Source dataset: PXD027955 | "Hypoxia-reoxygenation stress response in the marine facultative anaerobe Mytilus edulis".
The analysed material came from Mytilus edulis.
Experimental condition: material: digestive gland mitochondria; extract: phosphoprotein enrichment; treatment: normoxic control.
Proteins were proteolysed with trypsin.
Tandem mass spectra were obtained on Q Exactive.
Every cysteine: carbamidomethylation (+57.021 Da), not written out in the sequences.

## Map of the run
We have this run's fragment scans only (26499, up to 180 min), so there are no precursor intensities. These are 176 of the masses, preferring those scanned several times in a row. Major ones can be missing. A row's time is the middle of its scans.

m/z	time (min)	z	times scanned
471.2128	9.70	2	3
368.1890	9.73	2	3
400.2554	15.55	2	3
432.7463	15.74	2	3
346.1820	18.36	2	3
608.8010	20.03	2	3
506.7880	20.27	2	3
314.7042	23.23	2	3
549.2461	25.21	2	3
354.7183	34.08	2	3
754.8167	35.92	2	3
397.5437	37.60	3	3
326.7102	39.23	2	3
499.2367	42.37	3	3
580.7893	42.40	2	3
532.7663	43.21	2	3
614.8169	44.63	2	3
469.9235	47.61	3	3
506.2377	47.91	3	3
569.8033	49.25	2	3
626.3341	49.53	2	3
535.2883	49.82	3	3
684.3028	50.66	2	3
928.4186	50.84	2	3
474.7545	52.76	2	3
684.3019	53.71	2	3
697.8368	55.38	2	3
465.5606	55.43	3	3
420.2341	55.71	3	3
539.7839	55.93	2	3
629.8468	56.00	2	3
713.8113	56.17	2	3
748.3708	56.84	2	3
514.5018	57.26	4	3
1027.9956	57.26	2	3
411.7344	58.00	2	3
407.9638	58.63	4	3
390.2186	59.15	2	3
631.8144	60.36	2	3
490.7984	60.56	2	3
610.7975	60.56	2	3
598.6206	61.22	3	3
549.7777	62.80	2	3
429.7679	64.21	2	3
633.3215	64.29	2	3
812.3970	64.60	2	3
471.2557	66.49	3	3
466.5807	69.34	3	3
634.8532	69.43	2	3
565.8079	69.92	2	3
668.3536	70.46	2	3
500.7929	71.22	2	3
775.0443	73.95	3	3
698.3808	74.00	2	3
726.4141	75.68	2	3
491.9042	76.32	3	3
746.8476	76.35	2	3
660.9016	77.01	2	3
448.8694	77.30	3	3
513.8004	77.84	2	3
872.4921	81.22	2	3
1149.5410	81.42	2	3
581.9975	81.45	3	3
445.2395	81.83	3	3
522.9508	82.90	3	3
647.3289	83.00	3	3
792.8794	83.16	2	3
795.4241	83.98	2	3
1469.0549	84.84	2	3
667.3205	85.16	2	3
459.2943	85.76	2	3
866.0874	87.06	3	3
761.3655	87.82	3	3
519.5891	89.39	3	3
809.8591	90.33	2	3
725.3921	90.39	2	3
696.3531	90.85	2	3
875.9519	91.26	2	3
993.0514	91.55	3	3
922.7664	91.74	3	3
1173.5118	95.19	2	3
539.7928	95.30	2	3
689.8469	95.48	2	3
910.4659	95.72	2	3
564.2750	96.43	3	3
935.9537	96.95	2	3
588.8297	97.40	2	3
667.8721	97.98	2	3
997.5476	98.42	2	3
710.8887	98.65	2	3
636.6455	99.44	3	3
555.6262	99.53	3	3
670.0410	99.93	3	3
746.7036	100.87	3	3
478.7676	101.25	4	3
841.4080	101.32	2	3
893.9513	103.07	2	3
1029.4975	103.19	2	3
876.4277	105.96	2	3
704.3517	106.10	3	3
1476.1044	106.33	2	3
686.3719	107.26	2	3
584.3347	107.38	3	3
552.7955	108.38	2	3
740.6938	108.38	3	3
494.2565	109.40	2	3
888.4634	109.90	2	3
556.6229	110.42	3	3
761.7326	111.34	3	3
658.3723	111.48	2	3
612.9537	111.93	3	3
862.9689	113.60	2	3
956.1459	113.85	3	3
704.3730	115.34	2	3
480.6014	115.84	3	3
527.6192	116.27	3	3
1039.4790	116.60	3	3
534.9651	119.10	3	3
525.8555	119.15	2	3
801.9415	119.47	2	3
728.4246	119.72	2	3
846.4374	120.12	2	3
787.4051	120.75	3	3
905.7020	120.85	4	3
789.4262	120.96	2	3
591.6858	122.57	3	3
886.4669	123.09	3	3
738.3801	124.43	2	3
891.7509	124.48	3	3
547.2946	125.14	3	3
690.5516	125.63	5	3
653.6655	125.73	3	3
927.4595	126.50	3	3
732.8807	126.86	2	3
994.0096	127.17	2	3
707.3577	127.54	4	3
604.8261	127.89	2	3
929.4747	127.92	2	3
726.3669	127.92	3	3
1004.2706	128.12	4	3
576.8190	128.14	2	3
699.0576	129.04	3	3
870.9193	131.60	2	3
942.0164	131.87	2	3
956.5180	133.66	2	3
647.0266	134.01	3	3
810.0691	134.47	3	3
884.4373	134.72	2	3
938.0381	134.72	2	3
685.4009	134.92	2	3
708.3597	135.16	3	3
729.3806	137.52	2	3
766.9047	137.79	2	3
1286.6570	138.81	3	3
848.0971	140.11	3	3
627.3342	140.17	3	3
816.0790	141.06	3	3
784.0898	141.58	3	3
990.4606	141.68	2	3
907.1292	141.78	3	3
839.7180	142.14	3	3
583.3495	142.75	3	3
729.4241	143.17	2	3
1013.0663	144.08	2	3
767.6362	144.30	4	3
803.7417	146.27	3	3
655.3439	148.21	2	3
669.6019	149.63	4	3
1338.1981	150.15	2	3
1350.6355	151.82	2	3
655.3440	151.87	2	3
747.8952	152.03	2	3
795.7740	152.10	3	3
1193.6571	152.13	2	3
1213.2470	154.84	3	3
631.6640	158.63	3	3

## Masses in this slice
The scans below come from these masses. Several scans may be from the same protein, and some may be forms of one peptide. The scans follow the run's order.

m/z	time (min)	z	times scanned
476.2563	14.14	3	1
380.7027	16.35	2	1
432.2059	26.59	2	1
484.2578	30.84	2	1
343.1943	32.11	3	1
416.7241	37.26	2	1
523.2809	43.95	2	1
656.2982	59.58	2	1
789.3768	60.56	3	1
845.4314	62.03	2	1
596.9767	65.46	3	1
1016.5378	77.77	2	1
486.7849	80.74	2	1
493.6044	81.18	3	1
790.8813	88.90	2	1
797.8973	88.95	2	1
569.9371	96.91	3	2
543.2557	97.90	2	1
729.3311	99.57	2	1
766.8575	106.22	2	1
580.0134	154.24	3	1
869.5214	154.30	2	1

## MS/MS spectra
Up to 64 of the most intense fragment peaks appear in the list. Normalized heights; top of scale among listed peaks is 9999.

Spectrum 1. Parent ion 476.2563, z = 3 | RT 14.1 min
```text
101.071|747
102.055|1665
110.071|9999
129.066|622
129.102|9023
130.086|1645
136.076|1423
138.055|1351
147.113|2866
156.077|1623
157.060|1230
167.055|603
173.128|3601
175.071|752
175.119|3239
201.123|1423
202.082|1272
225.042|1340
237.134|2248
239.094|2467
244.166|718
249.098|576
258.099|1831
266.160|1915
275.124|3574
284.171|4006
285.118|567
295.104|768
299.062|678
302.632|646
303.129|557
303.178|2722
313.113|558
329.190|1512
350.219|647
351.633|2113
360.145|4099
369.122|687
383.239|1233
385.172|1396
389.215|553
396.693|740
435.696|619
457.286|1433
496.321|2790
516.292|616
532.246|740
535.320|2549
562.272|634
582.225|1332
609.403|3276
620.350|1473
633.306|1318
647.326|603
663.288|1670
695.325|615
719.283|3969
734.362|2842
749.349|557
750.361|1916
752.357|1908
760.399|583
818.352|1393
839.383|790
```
Candidate sequences: {"HHQSNDVILVHK": "99%"}
From: BLNK (MEDL_15375, A0A8S3R6I0)
Annotated peaks: y1 147.113, y2 284.171, y3 383.239, y4 496.321, y5 609.403, b2 275.124, b5 2+ 302.632, b6 719.283, b6 2+ 360.145, b7 818.352, y1-H2O 129.102, y1-NH3 130.086, y2-H2O 266.160, b3-H2O 385.172, b6-NH3 2+ 351.633, internal-LVH 350.219, immonium Q 101.071, immonium H 110.071

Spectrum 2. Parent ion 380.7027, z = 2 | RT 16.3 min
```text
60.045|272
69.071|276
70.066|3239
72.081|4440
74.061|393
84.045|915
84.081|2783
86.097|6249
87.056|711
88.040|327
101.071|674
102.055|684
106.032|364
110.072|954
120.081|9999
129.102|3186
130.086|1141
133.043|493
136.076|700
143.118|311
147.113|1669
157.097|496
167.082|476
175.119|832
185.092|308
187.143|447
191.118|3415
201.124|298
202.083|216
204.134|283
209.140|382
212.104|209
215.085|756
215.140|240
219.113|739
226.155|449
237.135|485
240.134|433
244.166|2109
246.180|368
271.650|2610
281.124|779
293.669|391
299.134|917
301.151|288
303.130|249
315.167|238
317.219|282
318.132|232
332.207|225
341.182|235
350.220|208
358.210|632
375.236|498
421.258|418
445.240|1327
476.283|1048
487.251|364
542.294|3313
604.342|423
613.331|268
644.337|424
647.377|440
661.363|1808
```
Candidate sequences: {"FAPSNPK": "99%"}
From: Anion exchange protein (MEDL_56177, A0A8S3UE37)
Annotated peaks: y1 147.113, y2 244.166, y3 358.210, y4 445.240, y5 542.294, y5 2+ 271.650, y6 613.331, b2 219.113, y1-H2O 129.102, y1-NH3 130.086, y2-H2O 226.155, y3-NH3 341.182, a2 191.118, internal-PS-CO 157.097, internal-PS-H2O 167.082, internal-PS 185.092, internal-SN 202.083, internal-NP 212.104, internal-PSN-H2O 281.124, internal-PSN 299.134, immonium S 60.045, immonium P 70.066, immonium K-NH3 84.081, immonium N 87.056, immonium F 120.081

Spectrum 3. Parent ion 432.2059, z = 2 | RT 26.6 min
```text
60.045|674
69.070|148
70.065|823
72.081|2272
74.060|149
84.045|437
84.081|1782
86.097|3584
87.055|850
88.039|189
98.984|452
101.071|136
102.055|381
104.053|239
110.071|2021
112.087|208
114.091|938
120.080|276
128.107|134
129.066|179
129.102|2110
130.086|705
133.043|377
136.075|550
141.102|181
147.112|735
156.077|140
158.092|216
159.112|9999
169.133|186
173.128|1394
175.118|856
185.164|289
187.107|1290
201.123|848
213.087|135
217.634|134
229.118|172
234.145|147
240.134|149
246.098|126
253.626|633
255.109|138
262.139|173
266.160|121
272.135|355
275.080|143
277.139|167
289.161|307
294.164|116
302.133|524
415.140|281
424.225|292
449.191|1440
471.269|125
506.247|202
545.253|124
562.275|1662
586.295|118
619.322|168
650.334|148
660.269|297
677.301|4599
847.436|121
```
Candidate sequences: {"SVDICNR": "99%"}
From: GRIN (MEDL_47377, A0A8S3TM85)
Annotated peaks: y1 175.118, y2 289.161, y3 449.191, y4 562.275, y5 677.301, b2 187.107, b3 302.133, y1-NH3 158.092, y2-NH3 272.135, y4-NH3 545.253, y5-NH3 660.269, a1 60.045, a2 159.112, internal-DI-CO 201.123, internal-DI 229.118, internal-CN 275.080, immonium V 72.081, immonium L/I 86.097, immonium N 87.055, immonium D 88.039, immonium R-NH3 112.087, immonium C(cam) 133.043

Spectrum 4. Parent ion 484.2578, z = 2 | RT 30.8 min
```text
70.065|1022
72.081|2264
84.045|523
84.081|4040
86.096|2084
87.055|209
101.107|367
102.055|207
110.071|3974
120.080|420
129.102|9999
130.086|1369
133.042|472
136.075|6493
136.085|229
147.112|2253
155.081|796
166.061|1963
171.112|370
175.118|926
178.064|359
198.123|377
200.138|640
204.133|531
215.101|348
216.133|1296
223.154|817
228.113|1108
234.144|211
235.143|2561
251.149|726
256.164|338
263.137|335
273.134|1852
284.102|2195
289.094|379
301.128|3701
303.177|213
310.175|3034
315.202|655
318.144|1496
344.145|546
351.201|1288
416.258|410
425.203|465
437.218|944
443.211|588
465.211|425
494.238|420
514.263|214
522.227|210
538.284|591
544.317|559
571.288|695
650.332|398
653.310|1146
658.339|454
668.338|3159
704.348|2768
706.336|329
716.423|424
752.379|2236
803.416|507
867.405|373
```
Candidate sequences: {"SKVDLYDK": "70%", "SKVDLDYK": "10%"}
The peaks leave doubt about the order of one residue pair.
From: non-specific serine/threonine protein kinase (MEDL_65866, A0A8S3VL51), if the peptide is right
Annotated peaks for the leading candidate: y1 147.112, y3 425.203, y4 538.284, y5 653.310, y6 752.379, b2 216.133, b3 315.202, y1-H2O 129.102, y1-NH3 130.086, b2-H2O 198.123, immonium V 72.081, immonium K-NH3 84.081, immonium L/I 86.096, immonium K 101.107, immonium Y 136.075

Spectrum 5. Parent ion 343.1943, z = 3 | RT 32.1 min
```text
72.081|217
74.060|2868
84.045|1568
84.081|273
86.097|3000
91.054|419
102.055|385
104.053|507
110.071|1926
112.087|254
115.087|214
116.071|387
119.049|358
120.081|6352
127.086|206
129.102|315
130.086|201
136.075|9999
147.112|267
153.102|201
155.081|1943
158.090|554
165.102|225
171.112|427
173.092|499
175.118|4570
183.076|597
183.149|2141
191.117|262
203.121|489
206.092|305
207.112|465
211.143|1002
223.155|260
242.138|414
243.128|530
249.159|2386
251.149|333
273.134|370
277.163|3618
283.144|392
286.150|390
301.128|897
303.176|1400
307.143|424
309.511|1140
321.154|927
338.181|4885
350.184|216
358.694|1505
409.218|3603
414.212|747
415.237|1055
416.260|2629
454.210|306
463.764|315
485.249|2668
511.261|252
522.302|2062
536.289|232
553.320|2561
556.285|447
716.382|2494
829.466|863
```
Candidate sequences: {"TPLYHIQR": "99%"}
From: Vitelline envelope sperm lysin receptor C-terminal domain-containing protein (MEDL_50908, A0A8S3U4Q1)
Annotated peaks: y1 175.118, y2 303.176, y3 416.260, y4 553.320, y4 2+ 277.163, y5 716.382, y5 2+ 358.694, y6 829.466, y6 2+ 415.237, y7 2+ 463.764, y7 3+ 309.511, y1-NH3 158.090, y2-NH3 286.150, y4-NH3 536.289, y5-NH3 2+ 350.184, a1 74.060, a2 171.112, internal-PL-CO 183.149, internal-PL 211.143, internal-HI-CO 223.155, internal-HI 251.149, internal-YH-CO 273.134, internal-YH 301.128, internal-LYH 414.212, internal-PLYH 511.261, immonium Q-NH3 84.045, immonium L/I 86.097, immonium H 110.071, immonium R-NH3 112.087, immonium Y 136.075

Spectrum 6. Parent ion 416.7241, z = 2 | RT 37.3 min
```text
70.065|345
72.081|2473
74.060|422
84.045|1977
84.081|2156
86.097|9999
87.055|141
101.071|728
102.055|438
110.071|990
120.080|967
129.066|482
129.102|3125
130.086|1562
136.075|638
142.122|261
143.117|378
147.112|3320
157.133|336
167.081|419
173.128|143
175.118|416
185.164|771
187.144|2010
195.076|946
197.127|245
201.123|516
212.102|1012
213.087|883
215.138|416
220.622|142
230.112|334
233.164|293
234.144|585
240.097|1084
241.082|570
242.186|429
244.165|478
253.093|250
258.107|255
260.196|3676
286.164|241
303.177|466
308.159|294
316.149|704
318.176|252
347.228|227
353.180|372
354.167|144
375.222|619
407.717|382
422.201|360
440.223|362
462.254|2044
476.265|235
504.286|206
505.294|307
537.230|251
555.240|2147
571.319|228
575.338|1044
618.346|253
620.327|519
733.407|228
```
Candidate sequences: {"QELSDLK": "95%"}
From: Vitelline envelope sperm lysin receptor C-terminal domain-containing protein (MEDL_50908, A0A8S3U4Q1)
Annotated peaks: y1 147.112, y2 260.196, y3 375.222, y4 462.254, y5 575.338, b2 258.107, y1-H2O 129.102, y1-NH3 130.086, y2-H2O 242.186, b2-H2O 240.097, b2-NH3 241.082, b3-H2O 353.180, b3-NH3 354.167, b5-H2O 555.240, a1 101.071, a2 230.112, parent-H2O 2+ 407.717, internal-LS-CO 173.128, internal-LS 201.123, internal-LSD 316.149, immonium E-H2O 84.045, immonium K-NH3 84.081, immonium L/I 86.097, immonium E 102.055

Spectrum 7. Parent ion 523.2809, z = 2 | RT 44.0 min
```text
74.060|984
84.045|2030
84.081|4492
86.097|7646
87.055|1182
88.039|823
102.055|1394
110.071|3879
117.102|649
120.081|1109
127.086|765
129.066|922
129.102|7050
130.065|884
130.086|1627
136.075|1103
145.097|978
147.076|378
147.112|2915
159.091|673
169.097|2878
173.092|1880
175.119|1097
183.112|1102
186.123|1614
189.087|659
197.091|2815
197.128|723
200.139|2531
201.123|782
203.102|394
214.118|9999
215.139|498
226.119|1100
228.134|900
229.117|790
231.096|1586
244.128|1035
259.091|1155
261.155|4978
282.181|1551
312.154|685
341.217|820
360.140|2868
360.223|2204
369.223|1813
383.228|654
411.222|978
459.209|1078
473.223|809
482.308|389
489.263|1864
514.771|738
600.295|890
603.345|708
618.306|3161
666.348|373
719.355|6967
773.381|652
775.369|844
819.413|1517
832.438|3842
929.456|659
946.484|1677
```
Candidate sequences: {"VNITEEVNK": "99%"}
From: Anion exchange protein (MEDL_56177, A0A8S3UE37)
Annotated peaks: y1 147.112, y2 261.155, y3 360.223, y4 489.263, y5 618.306, y6 719.355, y7 832.438, y8 946.484, b2 214.118, y1-H2O 129.102, y1-NH3 130.086, y2-NH3 244.128, y5-H2O 600.295, y8-NH3 929.456, b2-NH3 197.091, b4-NH3 411.222, a2 186.123, parent-NH3 2+ 514.771, internal-IT-H2O 197.128, internal-NI-CO 200.139, internal-EV-CO 201.123, internal-TE-CO 203.102, internal-IT 215.139, internal-NI 228.134, internal-EV 229.117, internal-TE 231.096, internal-EE 259.091, internal-TEE 360.140, internal-TEEV 459.209, internal-ITEE 473.223, immonium T 74.060, immonium E-H2O 84.045, immonium K-NH3 84.081, immonium L/I 86.097, immonium N 87.055, immonium E 102.055

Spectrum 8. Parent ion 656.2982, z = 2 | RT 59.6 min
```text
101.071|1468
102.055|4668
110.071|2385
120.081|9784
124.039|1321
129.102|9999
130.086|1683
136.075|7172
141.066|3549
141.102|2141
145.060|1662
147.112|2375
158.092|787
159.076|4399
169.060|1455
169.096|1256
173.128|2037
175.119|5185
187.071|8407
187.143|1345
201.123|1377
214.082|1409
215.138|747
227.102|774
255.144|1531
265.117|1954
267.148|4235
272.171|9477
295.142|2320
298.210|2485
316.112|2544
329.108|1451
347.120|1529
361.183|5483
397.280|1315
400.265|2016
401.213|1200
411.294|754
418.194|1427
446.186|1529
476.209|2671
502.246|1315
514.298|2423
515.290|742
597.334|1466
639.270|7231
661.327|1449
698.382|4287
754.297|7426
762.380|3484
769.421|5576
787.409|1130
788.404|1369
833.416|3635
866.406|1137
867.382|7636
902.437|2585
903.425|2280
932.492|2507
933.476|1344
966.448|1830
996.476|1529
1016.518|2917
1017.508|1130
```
Candidate sequences: {"GEEYATM[+15.9949]LEPR": "99%"}
From: Carboxypeptidase Q (MEDL_64895, A0A8S3V5R3)
Annotated peaks: y1 175.119, y2 272.171, y3 401.213, y4 514.298, y5 661.327, y6 762.380, y7 833.416, y8 996.476, b2 187.071, b3 316.112, y1-NH3 158.092, y2-NH3 255.144, y5-CH4SO 597.334, y6-CH4SO 698.382, y7-CH4SO 769.421, b2-H2O 169.060, a2 159.076, immonium E 102.055, immonium Y 136.075

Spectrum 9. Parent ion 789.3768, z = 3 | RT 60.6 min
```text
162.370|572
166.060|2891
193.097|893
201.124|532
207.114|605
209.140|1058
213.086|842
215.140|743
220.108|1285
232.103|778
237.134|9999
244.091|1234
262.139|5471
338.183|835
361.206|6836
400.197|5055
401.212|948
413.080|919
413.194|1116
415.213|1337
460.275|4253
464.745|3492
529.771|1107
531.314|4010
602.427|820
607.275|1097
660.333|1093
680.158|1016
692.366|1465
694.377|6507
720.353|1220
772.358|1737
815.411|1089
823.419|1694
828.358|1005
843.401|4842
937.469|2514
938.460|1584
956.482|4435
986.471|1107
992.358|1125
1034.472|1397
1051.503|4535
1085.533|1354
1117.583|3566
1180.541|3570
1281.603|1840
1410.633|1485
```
Candidate sequences: {"VHYKEDAIETENNEYAVVDK": "99%"}
From: Uncharacterized protein (MEDL_40499, A0A8S3T7X4)
Annotated peaks: y2 262.139, y3 361.206, y4 460.275, y5 531.314, y6 694.377, y7 823.419, y8 937.469, y9 1051.503, y10 1180.541, y11 1281.603, y12 1410.633, b2 237.134, b3 400.197, b6 772.358, b7 843.401, b8 956.482, b9 1085.533, y9-NH3 1034.472, b7-H2O 2+ 413.194, b8-H2O 938.460, b14-NH3 2+ 828.358, a2 209.140, internal-EN 244.091

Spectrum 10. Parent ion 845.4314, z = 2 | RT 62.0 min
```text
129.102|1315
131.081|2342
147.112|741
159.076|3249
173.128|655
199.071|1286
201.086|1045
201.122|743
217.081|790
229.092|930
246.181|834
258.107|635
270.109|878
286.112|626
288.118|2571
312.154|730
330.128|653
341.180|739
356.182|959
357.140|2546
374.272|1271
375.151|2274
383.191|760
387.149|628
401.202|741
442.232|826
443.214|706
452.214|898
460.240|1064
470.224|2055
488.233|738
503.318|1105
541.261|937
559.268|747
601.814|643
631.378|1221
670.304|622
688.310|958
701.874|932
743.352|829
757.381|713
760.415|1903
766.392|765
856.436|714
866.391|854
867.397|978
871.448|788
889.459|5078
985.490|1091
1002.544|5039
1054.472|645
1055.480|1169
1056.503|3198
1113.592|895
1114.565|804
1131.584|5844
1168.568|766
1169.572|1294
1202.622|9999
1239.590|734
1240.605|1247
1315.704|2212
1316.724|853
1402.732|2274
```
Candidate sequences: {"SAESLAEIEEQEKVK": "99%"}
From: Vitelline envelope sperm lysin receptor C-terminal domain-containing protein (MEDL_50908, A0A8S3U4Q1)
Annotated peaks: y1 147.112, y2 246.181, y3 374.272, y4 503.318, y5 631.378, y6 760.415, y7 889.459, y8 1002.544, y9 1131.584, y10 1202.622, y10 2+ 601.814, y11 1315.704, y12 1402.732, y12 2+ 701.874, y13 2+ 766.392, b2 159.076, b3 288.118, b4 375.151, b5 488.233, b6 559.268, b7 688.310, y1-H2O 129.102, y7-H2O 871.448, y9-NH3 1114.565, y13-H2O 2+ 757.381, b3-H2O 270.109, b4-H2O 357.140, b5-H2O 470.224, b6-H2O 541.261, b7-H2O 670.304, a2 131.081, a5 460.240, internal-SL-CO 173.128, internal-ES-H2O 199.071, internal-AE 201.086, internal-SL 201.122, internal-ES 217.081, internal-EQ 258.107, internal-EEQ 387.149, internal-AESL 401.202, internal-AEIE 443.214

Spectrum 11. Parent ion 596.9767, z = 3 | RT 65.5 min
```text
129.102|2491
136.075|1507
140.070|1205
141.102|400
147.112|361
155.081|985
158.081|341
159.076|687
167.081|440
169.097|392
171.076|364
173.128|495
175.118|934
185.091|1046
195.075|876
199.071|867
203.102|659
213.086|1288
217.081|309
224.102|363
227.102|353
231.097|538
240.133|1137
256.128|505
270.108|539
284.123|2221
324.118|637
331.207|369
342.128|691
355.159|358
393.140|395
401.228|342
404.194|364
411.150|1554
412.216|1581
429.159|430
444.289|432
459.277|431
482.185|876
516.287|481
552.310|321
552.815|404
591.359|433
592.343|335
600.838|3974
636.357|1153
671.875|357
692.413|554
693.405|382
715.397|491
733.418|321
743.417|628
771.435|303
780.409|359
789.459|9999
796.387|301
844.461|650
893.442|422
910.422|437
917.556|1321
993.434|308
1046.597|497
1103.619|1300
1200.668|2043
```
Candidate sequences: {"ETESAAPGEKPTFLGVR": "99%"}
From: Anion exchange protein (MEDL_56177, A0A8S3UE37)
Annotated peaks: y1 175.118, y3 331.207, y4 444.289, y5 591.359, y6 692.413, y7 789.459, y8 917.556, y8 2+ 459.277, y9 1046.597, y10 1103.619, y10 2+ 552.310, y11 1200.668, y11 2+ 600.838, y12 2+ 636.357, y13 2+ 671.875, y14 2+ 715.397, b2 231.097, b2-H2O 213.086, b3-H2O 342.128, b4-H2O 429.159, a2 203.102, internal-AP-CO 141.102, internal-PG 155.081, internal-SA 159.076, internal-AP 169.097, internal-ES-H2O 199.071, internal-ES 217.081, internal-AAP 240.133, internal-PGE 284.123, internal-APGE 355.159, internal-PGEK 412.216, y10 2+ isotope 552.815

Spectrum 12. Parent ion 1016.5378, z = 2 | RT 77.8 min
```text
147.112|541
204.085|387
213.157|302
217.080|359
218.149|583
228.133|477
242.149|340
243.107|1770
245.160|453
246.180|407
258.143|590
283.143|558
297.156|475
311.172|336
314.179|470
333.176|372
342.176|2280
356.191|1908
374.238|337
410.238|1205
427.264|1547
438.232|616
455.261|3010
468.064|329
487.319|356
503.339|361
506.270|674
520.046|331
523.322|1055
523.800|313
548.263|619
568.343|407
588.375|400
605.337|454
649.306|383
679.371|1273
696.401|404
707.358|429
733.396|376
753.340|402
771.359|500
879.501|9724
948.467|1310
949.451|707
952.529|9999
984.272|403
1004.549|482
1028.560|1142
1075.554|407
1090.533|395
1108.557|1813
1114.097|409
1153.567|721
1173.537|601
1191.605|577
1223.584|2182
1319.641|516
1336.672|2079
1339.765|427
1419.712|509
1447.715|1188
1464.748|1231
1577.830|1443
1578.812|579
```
Candidate sequences: {"IGGQVIQLDGGDPGHTIVQK": "90%"}
From: UspA domain-containing protein (MEDL_44976, A0A8S3TFG0)
Annotated peaks: y1 147.112, y3 374.238, y4 487.319, y5 588.375, y8 879.501, y11 1108.557, y12 1223.584, y13 1336.672, y14 1464.748, y15 1577.830, b3 228.133, b4 356.191, b5 455.261, b6 568.343, b7 696.401, b12 1153.567, y2-NH3 258.143, y13-NH3 1319.641, y14-NH3 1447.715, b5-NH3 438.232, b7-NH3 679.371, a5 427.264, internal-VI 213.157, internal-IQ 242.149, internal-GGQ 243.107, internal-GGQV 342.176, internal-PGHTI 506.270, internal-PGHTIV 605.337

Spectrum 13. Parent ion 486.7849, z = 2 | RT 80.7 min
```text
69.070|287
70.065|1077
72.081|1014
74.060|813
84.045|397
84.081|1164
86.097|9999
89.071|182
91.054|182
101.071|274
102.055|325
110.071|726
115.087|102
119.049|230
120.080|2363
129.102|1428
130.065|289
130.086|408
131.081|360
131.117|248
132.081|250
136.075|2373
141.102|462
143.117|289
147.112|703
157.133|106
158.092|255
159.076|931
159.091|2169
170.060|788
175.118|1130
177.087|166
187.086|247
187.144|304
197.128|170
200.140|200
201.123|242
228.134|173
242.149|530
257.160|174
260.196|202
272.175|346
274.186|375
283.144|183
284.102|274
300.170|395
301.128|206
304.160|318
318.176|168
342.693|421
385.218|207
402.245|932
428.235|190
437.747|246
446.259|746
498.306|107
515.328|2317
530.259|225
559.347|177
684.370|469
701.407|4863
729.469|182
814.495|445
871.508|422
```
Candidate sequences: {"TGIWLQVR": "99%"}
From: Anion exchange protein (MEDL_56177, A0A8S3UE37)
Annotated peaks: y1 175.118, y2 274.186, y3 402.245, y4 515.328, y5 701.407, y6 814.495, y7 871.508, b2 159.076, y1-NH3 158.092, y2-NH3 257.160, y3-NH3 385.218, y4-NH3 498.306, y5-NH3 2+ 342.693, a1 74.060, a2 131.081, internal-QV-CO 200.140, internal-QV 228.134, internal-LQ 242.149, internal-IW-CO 272.175, internal-IW 300.170, immonium V 72.081, immonium Q-NH3 84.045, immonium L/I 86.097, immonium Q 101.071, immonium W 159.091

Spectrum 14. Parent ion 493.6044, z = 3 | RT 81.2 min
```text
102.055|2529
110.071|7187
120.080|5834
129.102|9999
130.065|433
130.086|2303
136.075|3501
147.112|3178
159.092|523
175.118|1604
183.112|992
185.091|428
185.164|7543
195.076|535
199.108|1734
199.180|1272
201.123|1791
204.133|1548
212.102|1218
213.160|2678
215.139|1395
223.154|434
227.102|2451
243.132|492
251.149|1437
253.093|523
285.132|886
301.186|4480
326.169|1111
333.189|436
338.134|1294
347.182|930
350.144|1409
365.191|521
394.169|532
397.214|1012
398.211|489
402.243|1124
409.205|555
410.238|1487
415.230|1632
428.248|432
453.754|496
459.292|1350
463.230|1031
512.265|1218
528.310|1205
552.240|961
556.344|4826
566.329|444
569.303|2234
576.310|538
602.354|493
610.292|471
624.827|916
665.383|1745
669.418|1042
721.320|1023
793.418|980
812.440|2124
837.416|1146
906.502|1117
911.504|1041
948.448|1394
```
Candidate sequences: {"VLEPEVFHLNPGK": "99%"}
From: CPT2 (MEDL_45356, A0A8S3TUW5)
Annotated peaks: y1 147.112, y2 204.133, y3 301.186, y4 415.230, y5 528.310, y6 2+ 333.189, y7 812.440, y8 911.504, y10 2+ 569.303, b2 213.160, y1-H2O 129.102, y1-NH3 130.086, y9-NH3 2+ 512.265, y11-H2O 2+ 624.827, a2 185.164, internal-EP-CO 199.108, internal-NP 212.102, internal-LE-CO 215.139, internal-HL-CO 223.154, internal-EP 227.102, internal-LE 243.132, internal-HL 251.149, internal-FH 285.132, internal-PEV 326.169, internal-HLN 365.191, internal-PEVFH 610.292, immonium E 102.055, immonium H 110.071, immonium F 120.080

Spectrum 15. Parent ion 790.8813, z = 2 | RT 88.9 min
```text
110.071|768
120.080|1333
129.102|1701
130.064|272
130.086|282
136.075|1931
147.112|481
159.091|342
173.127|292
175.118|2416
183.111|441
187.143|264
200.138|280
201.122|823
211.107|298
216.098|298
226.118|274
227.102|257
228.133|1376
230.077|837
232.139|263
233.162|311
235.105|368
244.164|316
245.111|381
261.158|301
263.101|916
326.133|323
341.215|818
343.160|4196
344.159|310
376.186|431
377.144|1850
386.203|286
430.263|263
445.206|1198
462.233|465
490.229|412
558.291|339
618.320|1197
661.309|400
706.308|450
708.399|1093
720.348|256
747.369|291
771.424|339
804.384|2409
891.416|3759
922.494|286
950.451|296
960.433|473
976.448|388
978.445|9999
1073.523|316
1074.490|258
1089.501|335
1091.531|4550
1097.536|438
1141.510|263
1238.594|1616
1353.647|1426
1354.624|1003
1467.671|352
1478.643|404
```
Candidate sequences: {"LNDFLSSGETNLDR": "99%"}
From: RNA helicase (MEDL_34609, A0A8S3SL76)
Annotated peaks: y1 175.118, y5 618.320, y6 747.369, y7 804.384, y8 891.416, y9 978.445, y10 1091.531, y11 1238.594, y13 1467.671, b2 228.133, b3 343.160, b4 490.229, y3-NH3 386.203, y9-H2O 960.433, y10-H2O 1073.523, b2-NH3 211.107, b3-NH3 326.133, a2 200.138, a4 462.233, internal-LS-CO 173.127, internal-LS-H2O 183.111, internal-LS 201.122, internal-TN 216.098, internal-ND 230.077, internal-FL-CO 233.162, internal-DF-CO 235.105, internal-FL 261.158, internal-DF 263.101, internal-DFL 376.186, internal-NDF 377.144, immonium F 120.080

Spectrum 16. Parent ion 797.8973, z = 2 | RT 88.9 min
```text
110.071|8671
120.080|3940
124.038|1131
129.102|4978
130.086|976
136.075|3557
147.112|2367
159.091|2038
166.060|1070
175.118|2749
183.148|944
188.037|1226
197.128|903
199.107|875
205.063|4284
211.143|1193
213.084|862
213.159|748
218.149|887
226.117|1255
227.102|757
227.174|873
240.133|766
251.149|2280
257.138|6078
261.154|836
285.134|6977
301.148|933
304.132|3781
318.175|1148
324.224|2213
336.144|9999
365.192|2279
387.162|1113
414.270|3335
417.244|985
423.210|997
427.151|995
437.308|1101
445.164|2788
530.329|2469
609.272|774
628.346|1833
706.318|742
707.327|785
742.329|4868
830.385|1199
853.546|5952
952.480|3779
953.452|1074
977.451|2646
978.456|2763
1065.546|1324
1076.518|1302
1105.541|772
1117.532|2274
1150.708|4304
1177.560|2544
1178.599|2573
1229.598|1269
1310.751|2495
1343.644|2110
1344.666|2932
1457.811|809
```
Candidate sequences: no confident match

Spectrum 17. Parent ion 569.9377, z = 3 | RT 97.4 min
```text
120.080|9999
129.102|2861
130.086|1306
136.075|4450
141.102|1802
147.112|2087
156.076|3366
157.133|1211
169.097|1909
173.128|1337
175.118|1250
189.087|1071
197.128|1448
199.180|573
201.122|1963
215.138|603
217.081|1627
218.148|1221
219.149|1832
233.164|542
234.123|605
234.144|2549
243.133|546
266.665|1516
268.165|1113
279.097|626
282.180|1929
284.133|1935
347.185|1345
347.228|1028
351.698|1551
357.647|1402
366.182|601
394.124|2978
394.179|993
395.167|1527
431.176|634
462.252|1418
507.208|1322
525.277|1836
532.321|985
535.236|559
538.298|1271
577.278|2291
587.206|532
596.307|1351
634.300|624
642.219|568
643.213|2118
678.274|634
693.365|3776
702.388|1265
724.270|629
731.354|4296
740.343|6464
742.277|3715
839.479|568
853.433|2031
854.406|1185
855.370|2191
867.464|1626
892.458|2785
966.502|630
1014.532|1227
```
Candidate sequences: {"ESDGSFAAIVPVDEGSK": "90%"}
From: GRIN (MEDL_47377, A0A8S3TM85)
Annotated peaks: y1 147.112, y2 234.144, y5 535.236, y6 634.300, y7 731.354, y7 2+ 366.182, b2 217.081, y1-H2O 129.102, y1-NH3 130.086, a2 189.087, parent 2+ 854.406, immonium F 120.080
Further peaks fit a co-eluting peptide: DNGM[+15.9949]HAVIIYDDLSK (3+, m/z 569.61): y3 347.228, y4 462.252, y5 577.278, y6 740.343

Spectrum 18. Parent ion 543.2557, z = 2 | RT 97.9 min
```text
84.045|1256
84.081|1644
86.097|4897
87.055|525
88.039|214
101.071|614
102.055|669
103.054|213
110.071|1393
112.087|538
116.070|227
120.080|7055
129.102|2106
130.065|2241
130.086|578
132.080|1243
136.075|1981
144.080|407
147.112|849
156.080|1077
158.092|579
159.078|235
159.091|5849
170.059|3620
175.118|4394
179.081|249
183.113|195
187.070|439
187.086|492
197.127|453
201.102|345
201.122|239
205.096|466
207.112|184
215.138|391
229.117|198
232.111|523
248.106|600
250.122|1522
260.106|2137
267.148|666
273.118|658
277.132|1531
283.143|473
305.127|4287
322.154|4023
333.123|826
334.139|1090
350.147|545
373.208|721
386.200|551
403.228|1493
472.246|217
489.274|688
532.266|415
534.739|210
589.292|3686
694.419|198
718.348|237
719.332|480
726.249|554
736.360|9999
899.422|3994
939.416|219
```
Candidate sequences: {"WYFGEIDR": "99%"}
From: BLNK (MEDL_15375, A0A8S3R6I0)
Annotated peaks: y1 175.118, y3 403.228, y4 532.266, y5 589.292, y6 736.360, y7 899.422, b2 350.147, y1-NH3 158.092, y2-NH3 273.118, y3-NH3 386.200, y6-H2O 718.348, y6-NH3 719.332, a2 322.154, parent-NH3 2+ 534.739, internal-GE-CO 159.078, internal-GE 187.070, internal-ID-CO 201.122, internal-FG 205.096, internal-ID 229.117, internal-FGE 334.139, immonium E-H2O 84.045, immonium L/I 86.097, immonium D 88.039, immonium E 102.055, immonium R-NH3 112.087, immonium F 120.080, immonium Y 136.075, immonium W 159.091

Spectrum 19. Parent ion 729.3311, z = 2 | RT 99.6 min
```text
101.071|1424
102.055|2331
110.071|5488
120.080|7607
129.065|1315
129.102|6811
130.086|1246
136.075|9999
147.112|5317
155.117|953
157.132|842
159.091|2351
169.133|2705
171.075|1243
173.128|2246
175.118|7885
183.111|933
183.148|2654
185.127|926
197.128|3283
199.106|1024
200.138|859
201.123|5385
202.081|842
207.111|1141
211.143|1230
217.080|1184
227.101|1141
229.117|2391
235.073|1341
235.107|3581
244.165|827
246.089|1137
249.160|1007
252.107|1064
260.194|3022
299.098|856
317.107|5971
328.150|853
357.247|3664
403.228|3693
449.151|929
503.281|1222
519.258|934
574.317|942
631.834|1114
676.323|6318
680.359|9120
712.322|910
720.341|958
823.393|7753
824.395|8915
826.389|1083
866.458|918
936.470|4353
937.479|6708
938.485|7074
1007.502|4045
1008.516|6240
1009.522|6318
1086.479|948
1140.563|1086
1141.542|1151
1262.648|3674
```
Candidate sequences: unassigned

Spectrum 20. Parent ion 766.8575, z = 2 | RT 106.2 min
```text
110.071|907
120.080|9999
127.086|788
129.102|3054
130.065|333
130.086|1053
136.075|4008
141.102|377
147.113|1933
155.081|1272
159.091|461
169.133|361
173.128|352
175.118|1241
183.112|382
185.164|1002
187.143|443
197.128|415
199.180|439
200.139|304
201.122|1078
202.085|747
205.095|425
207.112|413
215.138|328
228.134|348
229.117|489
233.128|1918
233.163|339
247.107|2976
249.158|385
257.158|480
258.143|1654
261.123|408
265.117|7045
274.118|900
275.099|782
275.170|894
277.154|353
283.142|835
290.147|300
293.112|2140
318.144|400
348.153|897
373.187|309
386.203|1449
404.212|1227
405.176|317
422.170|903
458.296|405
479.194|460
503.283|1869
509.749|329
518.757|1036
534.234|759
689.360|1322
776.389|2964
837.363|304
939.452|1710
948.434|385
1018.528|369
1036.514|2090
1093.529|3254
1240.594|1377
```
Candidate sequences: {"EYFGPYSWVEQK": "99%"}
From: GPR158/179 extracellular domain-containing protein (MEDL_33437, A0A8S3SHR1)
Annotated peaks: y1 147.113, y2 275.170, y3 404.212, y4 503.283, y5 689.360, y6 776.389, y7 939.452, y8 1036.514, y8 2+ 518.757, y9 1093.529, y10 1240.594, b2 293.112, y1-H2O 129.102, y1-NH3 130.086, y2-H2O 257.158, y2-NH3 258.143, y3-H2O 386.203, y8-H2O 2+ 509.749, b2-H2O 275.099, b3-H2O 422.170, b4-H2O 479.194, a2 265.117, internal-GP-CO 127.086, internal-GP 155.081, internal-VE-CO 201.122, internal-FG 205.095, internal-VE 229.117, internal-PY-CO 233.128, internal-PY 261.123, internal-SW 274.118, internal-GPY 318.144, internal-PYS 348.153, internal-SWV 373.187, internal-GPYS 405.176, internal-PYSW 534.234, immonium F 120.080, immonium Y 136.075, immonium W 159.091

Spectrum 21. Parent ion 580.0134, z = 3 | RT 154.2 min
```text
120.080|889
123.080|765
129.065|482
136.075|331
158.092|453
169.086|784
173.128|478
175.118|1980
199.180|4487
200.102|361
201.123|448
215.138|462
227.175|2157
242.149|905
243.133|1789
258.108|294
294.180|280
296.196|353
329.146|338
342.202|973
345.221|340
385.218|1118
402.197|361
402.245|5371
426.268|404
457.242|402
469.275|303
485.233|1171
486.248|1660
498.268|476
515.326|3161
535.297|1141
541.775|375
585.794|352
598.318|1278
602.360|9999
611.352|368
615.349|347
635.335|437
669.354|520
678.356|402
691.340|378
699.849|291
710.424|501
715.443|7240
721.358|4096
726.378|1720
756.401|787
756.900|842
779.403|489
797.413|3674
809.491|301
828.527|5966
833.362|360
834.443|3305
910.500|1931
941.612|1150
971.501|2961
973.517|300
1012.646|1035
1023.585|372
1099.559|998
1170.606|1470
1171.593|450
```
Candidate sequences: {"AGAEGVLQAILLSLGGLR": "99%"}
From: Uncharacterized protein (MEDL_27733, A0A8S3S6K8)
Annotated peaks: y1 175.118, y3 345.221, y4 402.245, y5 515.326, y6 602.360, y7 715.443, y8 828.527, y9 941.612, y10 1012.646, b2 129.065, b3 200.102, b4 329.146, b6 485.233, b7 598.318, b8 726.378, b9 797.413, b10 910.500, b11 1023.585, y1-NH3 158.092, y4-NH3 385.218, b9-H2O 779.403, a6 457.242, internal-LS-CO 173.128, internal-LS 201.123, internal-LQ 242.149, internal-GAE 258.108, internal-LQAI 426.268
Further peaks fit a co-eluting peptide: LILEVAQHLGENFVR (3+, m/z 579.99): b2 227.175, y4 535.297, y6 721.358, y7 834.443, y8 971.501, y9 1099.559

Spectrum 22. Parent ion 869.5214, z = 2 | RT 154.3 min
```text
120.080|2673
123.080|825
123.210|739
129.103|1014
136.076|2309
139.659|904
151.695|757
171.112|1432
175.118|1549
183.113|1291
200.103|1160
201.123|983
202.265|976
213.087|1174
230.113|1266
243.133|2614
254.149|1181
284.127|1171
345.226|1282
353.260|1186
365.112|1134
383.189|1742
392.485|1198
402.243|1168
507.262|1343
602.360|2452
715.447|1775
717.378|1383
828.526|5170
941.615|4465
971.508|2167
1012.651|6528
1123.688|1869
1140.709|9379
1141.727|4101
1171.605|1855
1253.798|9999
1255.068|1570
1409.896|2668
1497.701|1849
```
Same neutral mass as scan 21, in a different charge state and at about the same time. Recurring here: that scan's y1, y3, y4, y6, y7, y8, y9 and y10.
Candidate sequences: {"AGAEGVLQAILLSLGGLR": "90%"}
From: Uncharacterized protein (MEDL_27733, A0A8S3S6K8)
Annotated peaks: y1 175.118, y3 345.226, y4 402.243, y6 602.360, y7 715.447, y8 828.526, y9 941.615, y10 1012.651, y11 1140.709, y12 1253.798, y14 1409.896, b3 200.103, y11-NH3 1123.688, internal-LG 171.112, internal-LS-H2O 183.113, internal-LS 201.123

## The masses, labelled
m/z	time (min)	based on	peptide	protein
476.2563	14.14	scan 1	HHQSNDVILVHK	BLNK (A0A8S3R6I0)
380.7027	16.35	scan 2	FAPSNPK	Anion exchange protein (A0A8S3UE37)
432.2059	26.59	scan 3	SVDICNR	GRIN (A0A8S3TM85)
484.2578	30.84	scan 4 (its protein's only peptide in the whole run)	SKVDLYDK (uncertain)	non-specific serine/threonine protein kinase (A0A8S3VL51), if the peptide is right (rests on one peptide)
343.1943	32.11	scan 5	TPLYHIQR	Vitelline envelope sperm lysin receptor C-terminal domain-containing protein (A0A8S3U4Q1)
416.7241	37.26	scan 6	QELSDLK	Vitelline envelope sperm lysin receptor C-terminal domain-containing protein (A0A8S3U4Q1)
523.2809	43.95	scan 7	VNITEEVNK	Anion exchange protein (A0A8S3UE37)
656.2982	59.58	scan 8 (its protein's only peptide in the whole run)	GEEYATM[+15.9949]LEPR	Carboxypeptidase Q (A0A8S3V5R3) (rests on one peptide)
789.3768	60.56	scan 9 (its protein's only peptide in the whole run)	VHYKEDAIETENNEYAVVDK	Uncharacterized protein (A0A8S3T7X4) (rests on one peptide)
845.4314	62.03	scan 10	SAESLAEIEEQEKVK	Vitelline envelope sperm lysin receptor C-terminal domain-containing protein (A0A8S3U4Q1)
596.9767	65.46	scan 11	ETESAAPGEKPTFLGVR	Anion exchange protein (A0A8S3UE37)
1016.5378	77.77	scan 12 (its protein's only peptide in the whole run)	IGGQVIQLDGGDPGHTIVQK	UspA domain-containing protein (A0A8S3TFG0) (rests on one peptide)
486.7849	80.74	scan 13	TGIWLQVR	Anion exchange protein (A0A8S3UE37)
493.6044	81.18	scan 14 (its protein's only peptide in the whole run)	VLEPEVFHLNPGK	CPT2 (A0A8S3TUW5) (rests on one peptide)
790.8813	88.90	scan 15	LNDFLSSGETNLDR	RNA helicase (A0A8S3SL76)
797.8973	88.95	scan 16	unassigned	-
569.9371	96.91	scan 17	ESDGSFAAIVPVDEGSK	GRIN (A0A8S3TM85)
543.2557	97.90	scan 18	WYFGEIDR	BLNK (A0A8S3R6I0)
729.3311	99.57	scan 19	unassigned	-
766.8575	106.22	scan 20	EYFGPYSWVEQK	GPR158/179 extracellular domain-containing protein (A0A8S3SHR1)
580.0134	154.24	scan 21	AGAEGVLQAILLSLGGLR	Uncharacterized protein (A0A8S3S6K8)
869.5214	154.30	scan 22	AGAEGVLQAILLSLGGLR	Uncharacterized protein (A0A8S3S6K8)

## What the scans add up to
- Scans 1 and 18: 2 peptides of BLNK (MEDL_15375, A0A8S3R6I0). These scans cover residues 138-145 and 219-230 of its 245 residues.
- Scans 2, 7, 11 and 13: 4 peptides of Anion exchange protein (MEDL_56177, A0A8S3UE37). These scans cover residues 777-783, 877-893 and 1086-1102 of its 1140 residues.
- Scans 3 and 17: 2 peptides of GRIN (MEDL_47377, A0A8S3TM85). These scans cover residues 287-303 and 330-336 of its 462 residues.
- Scans 5, 6 and 10: 3 peptides of Vitelline envelope sperm lysin receptor C-terminal domain-containing protein (MEDL_50908, A0A8S3U4Q1). These scans cover residues 317-339 and 353-359 of its 408 residues.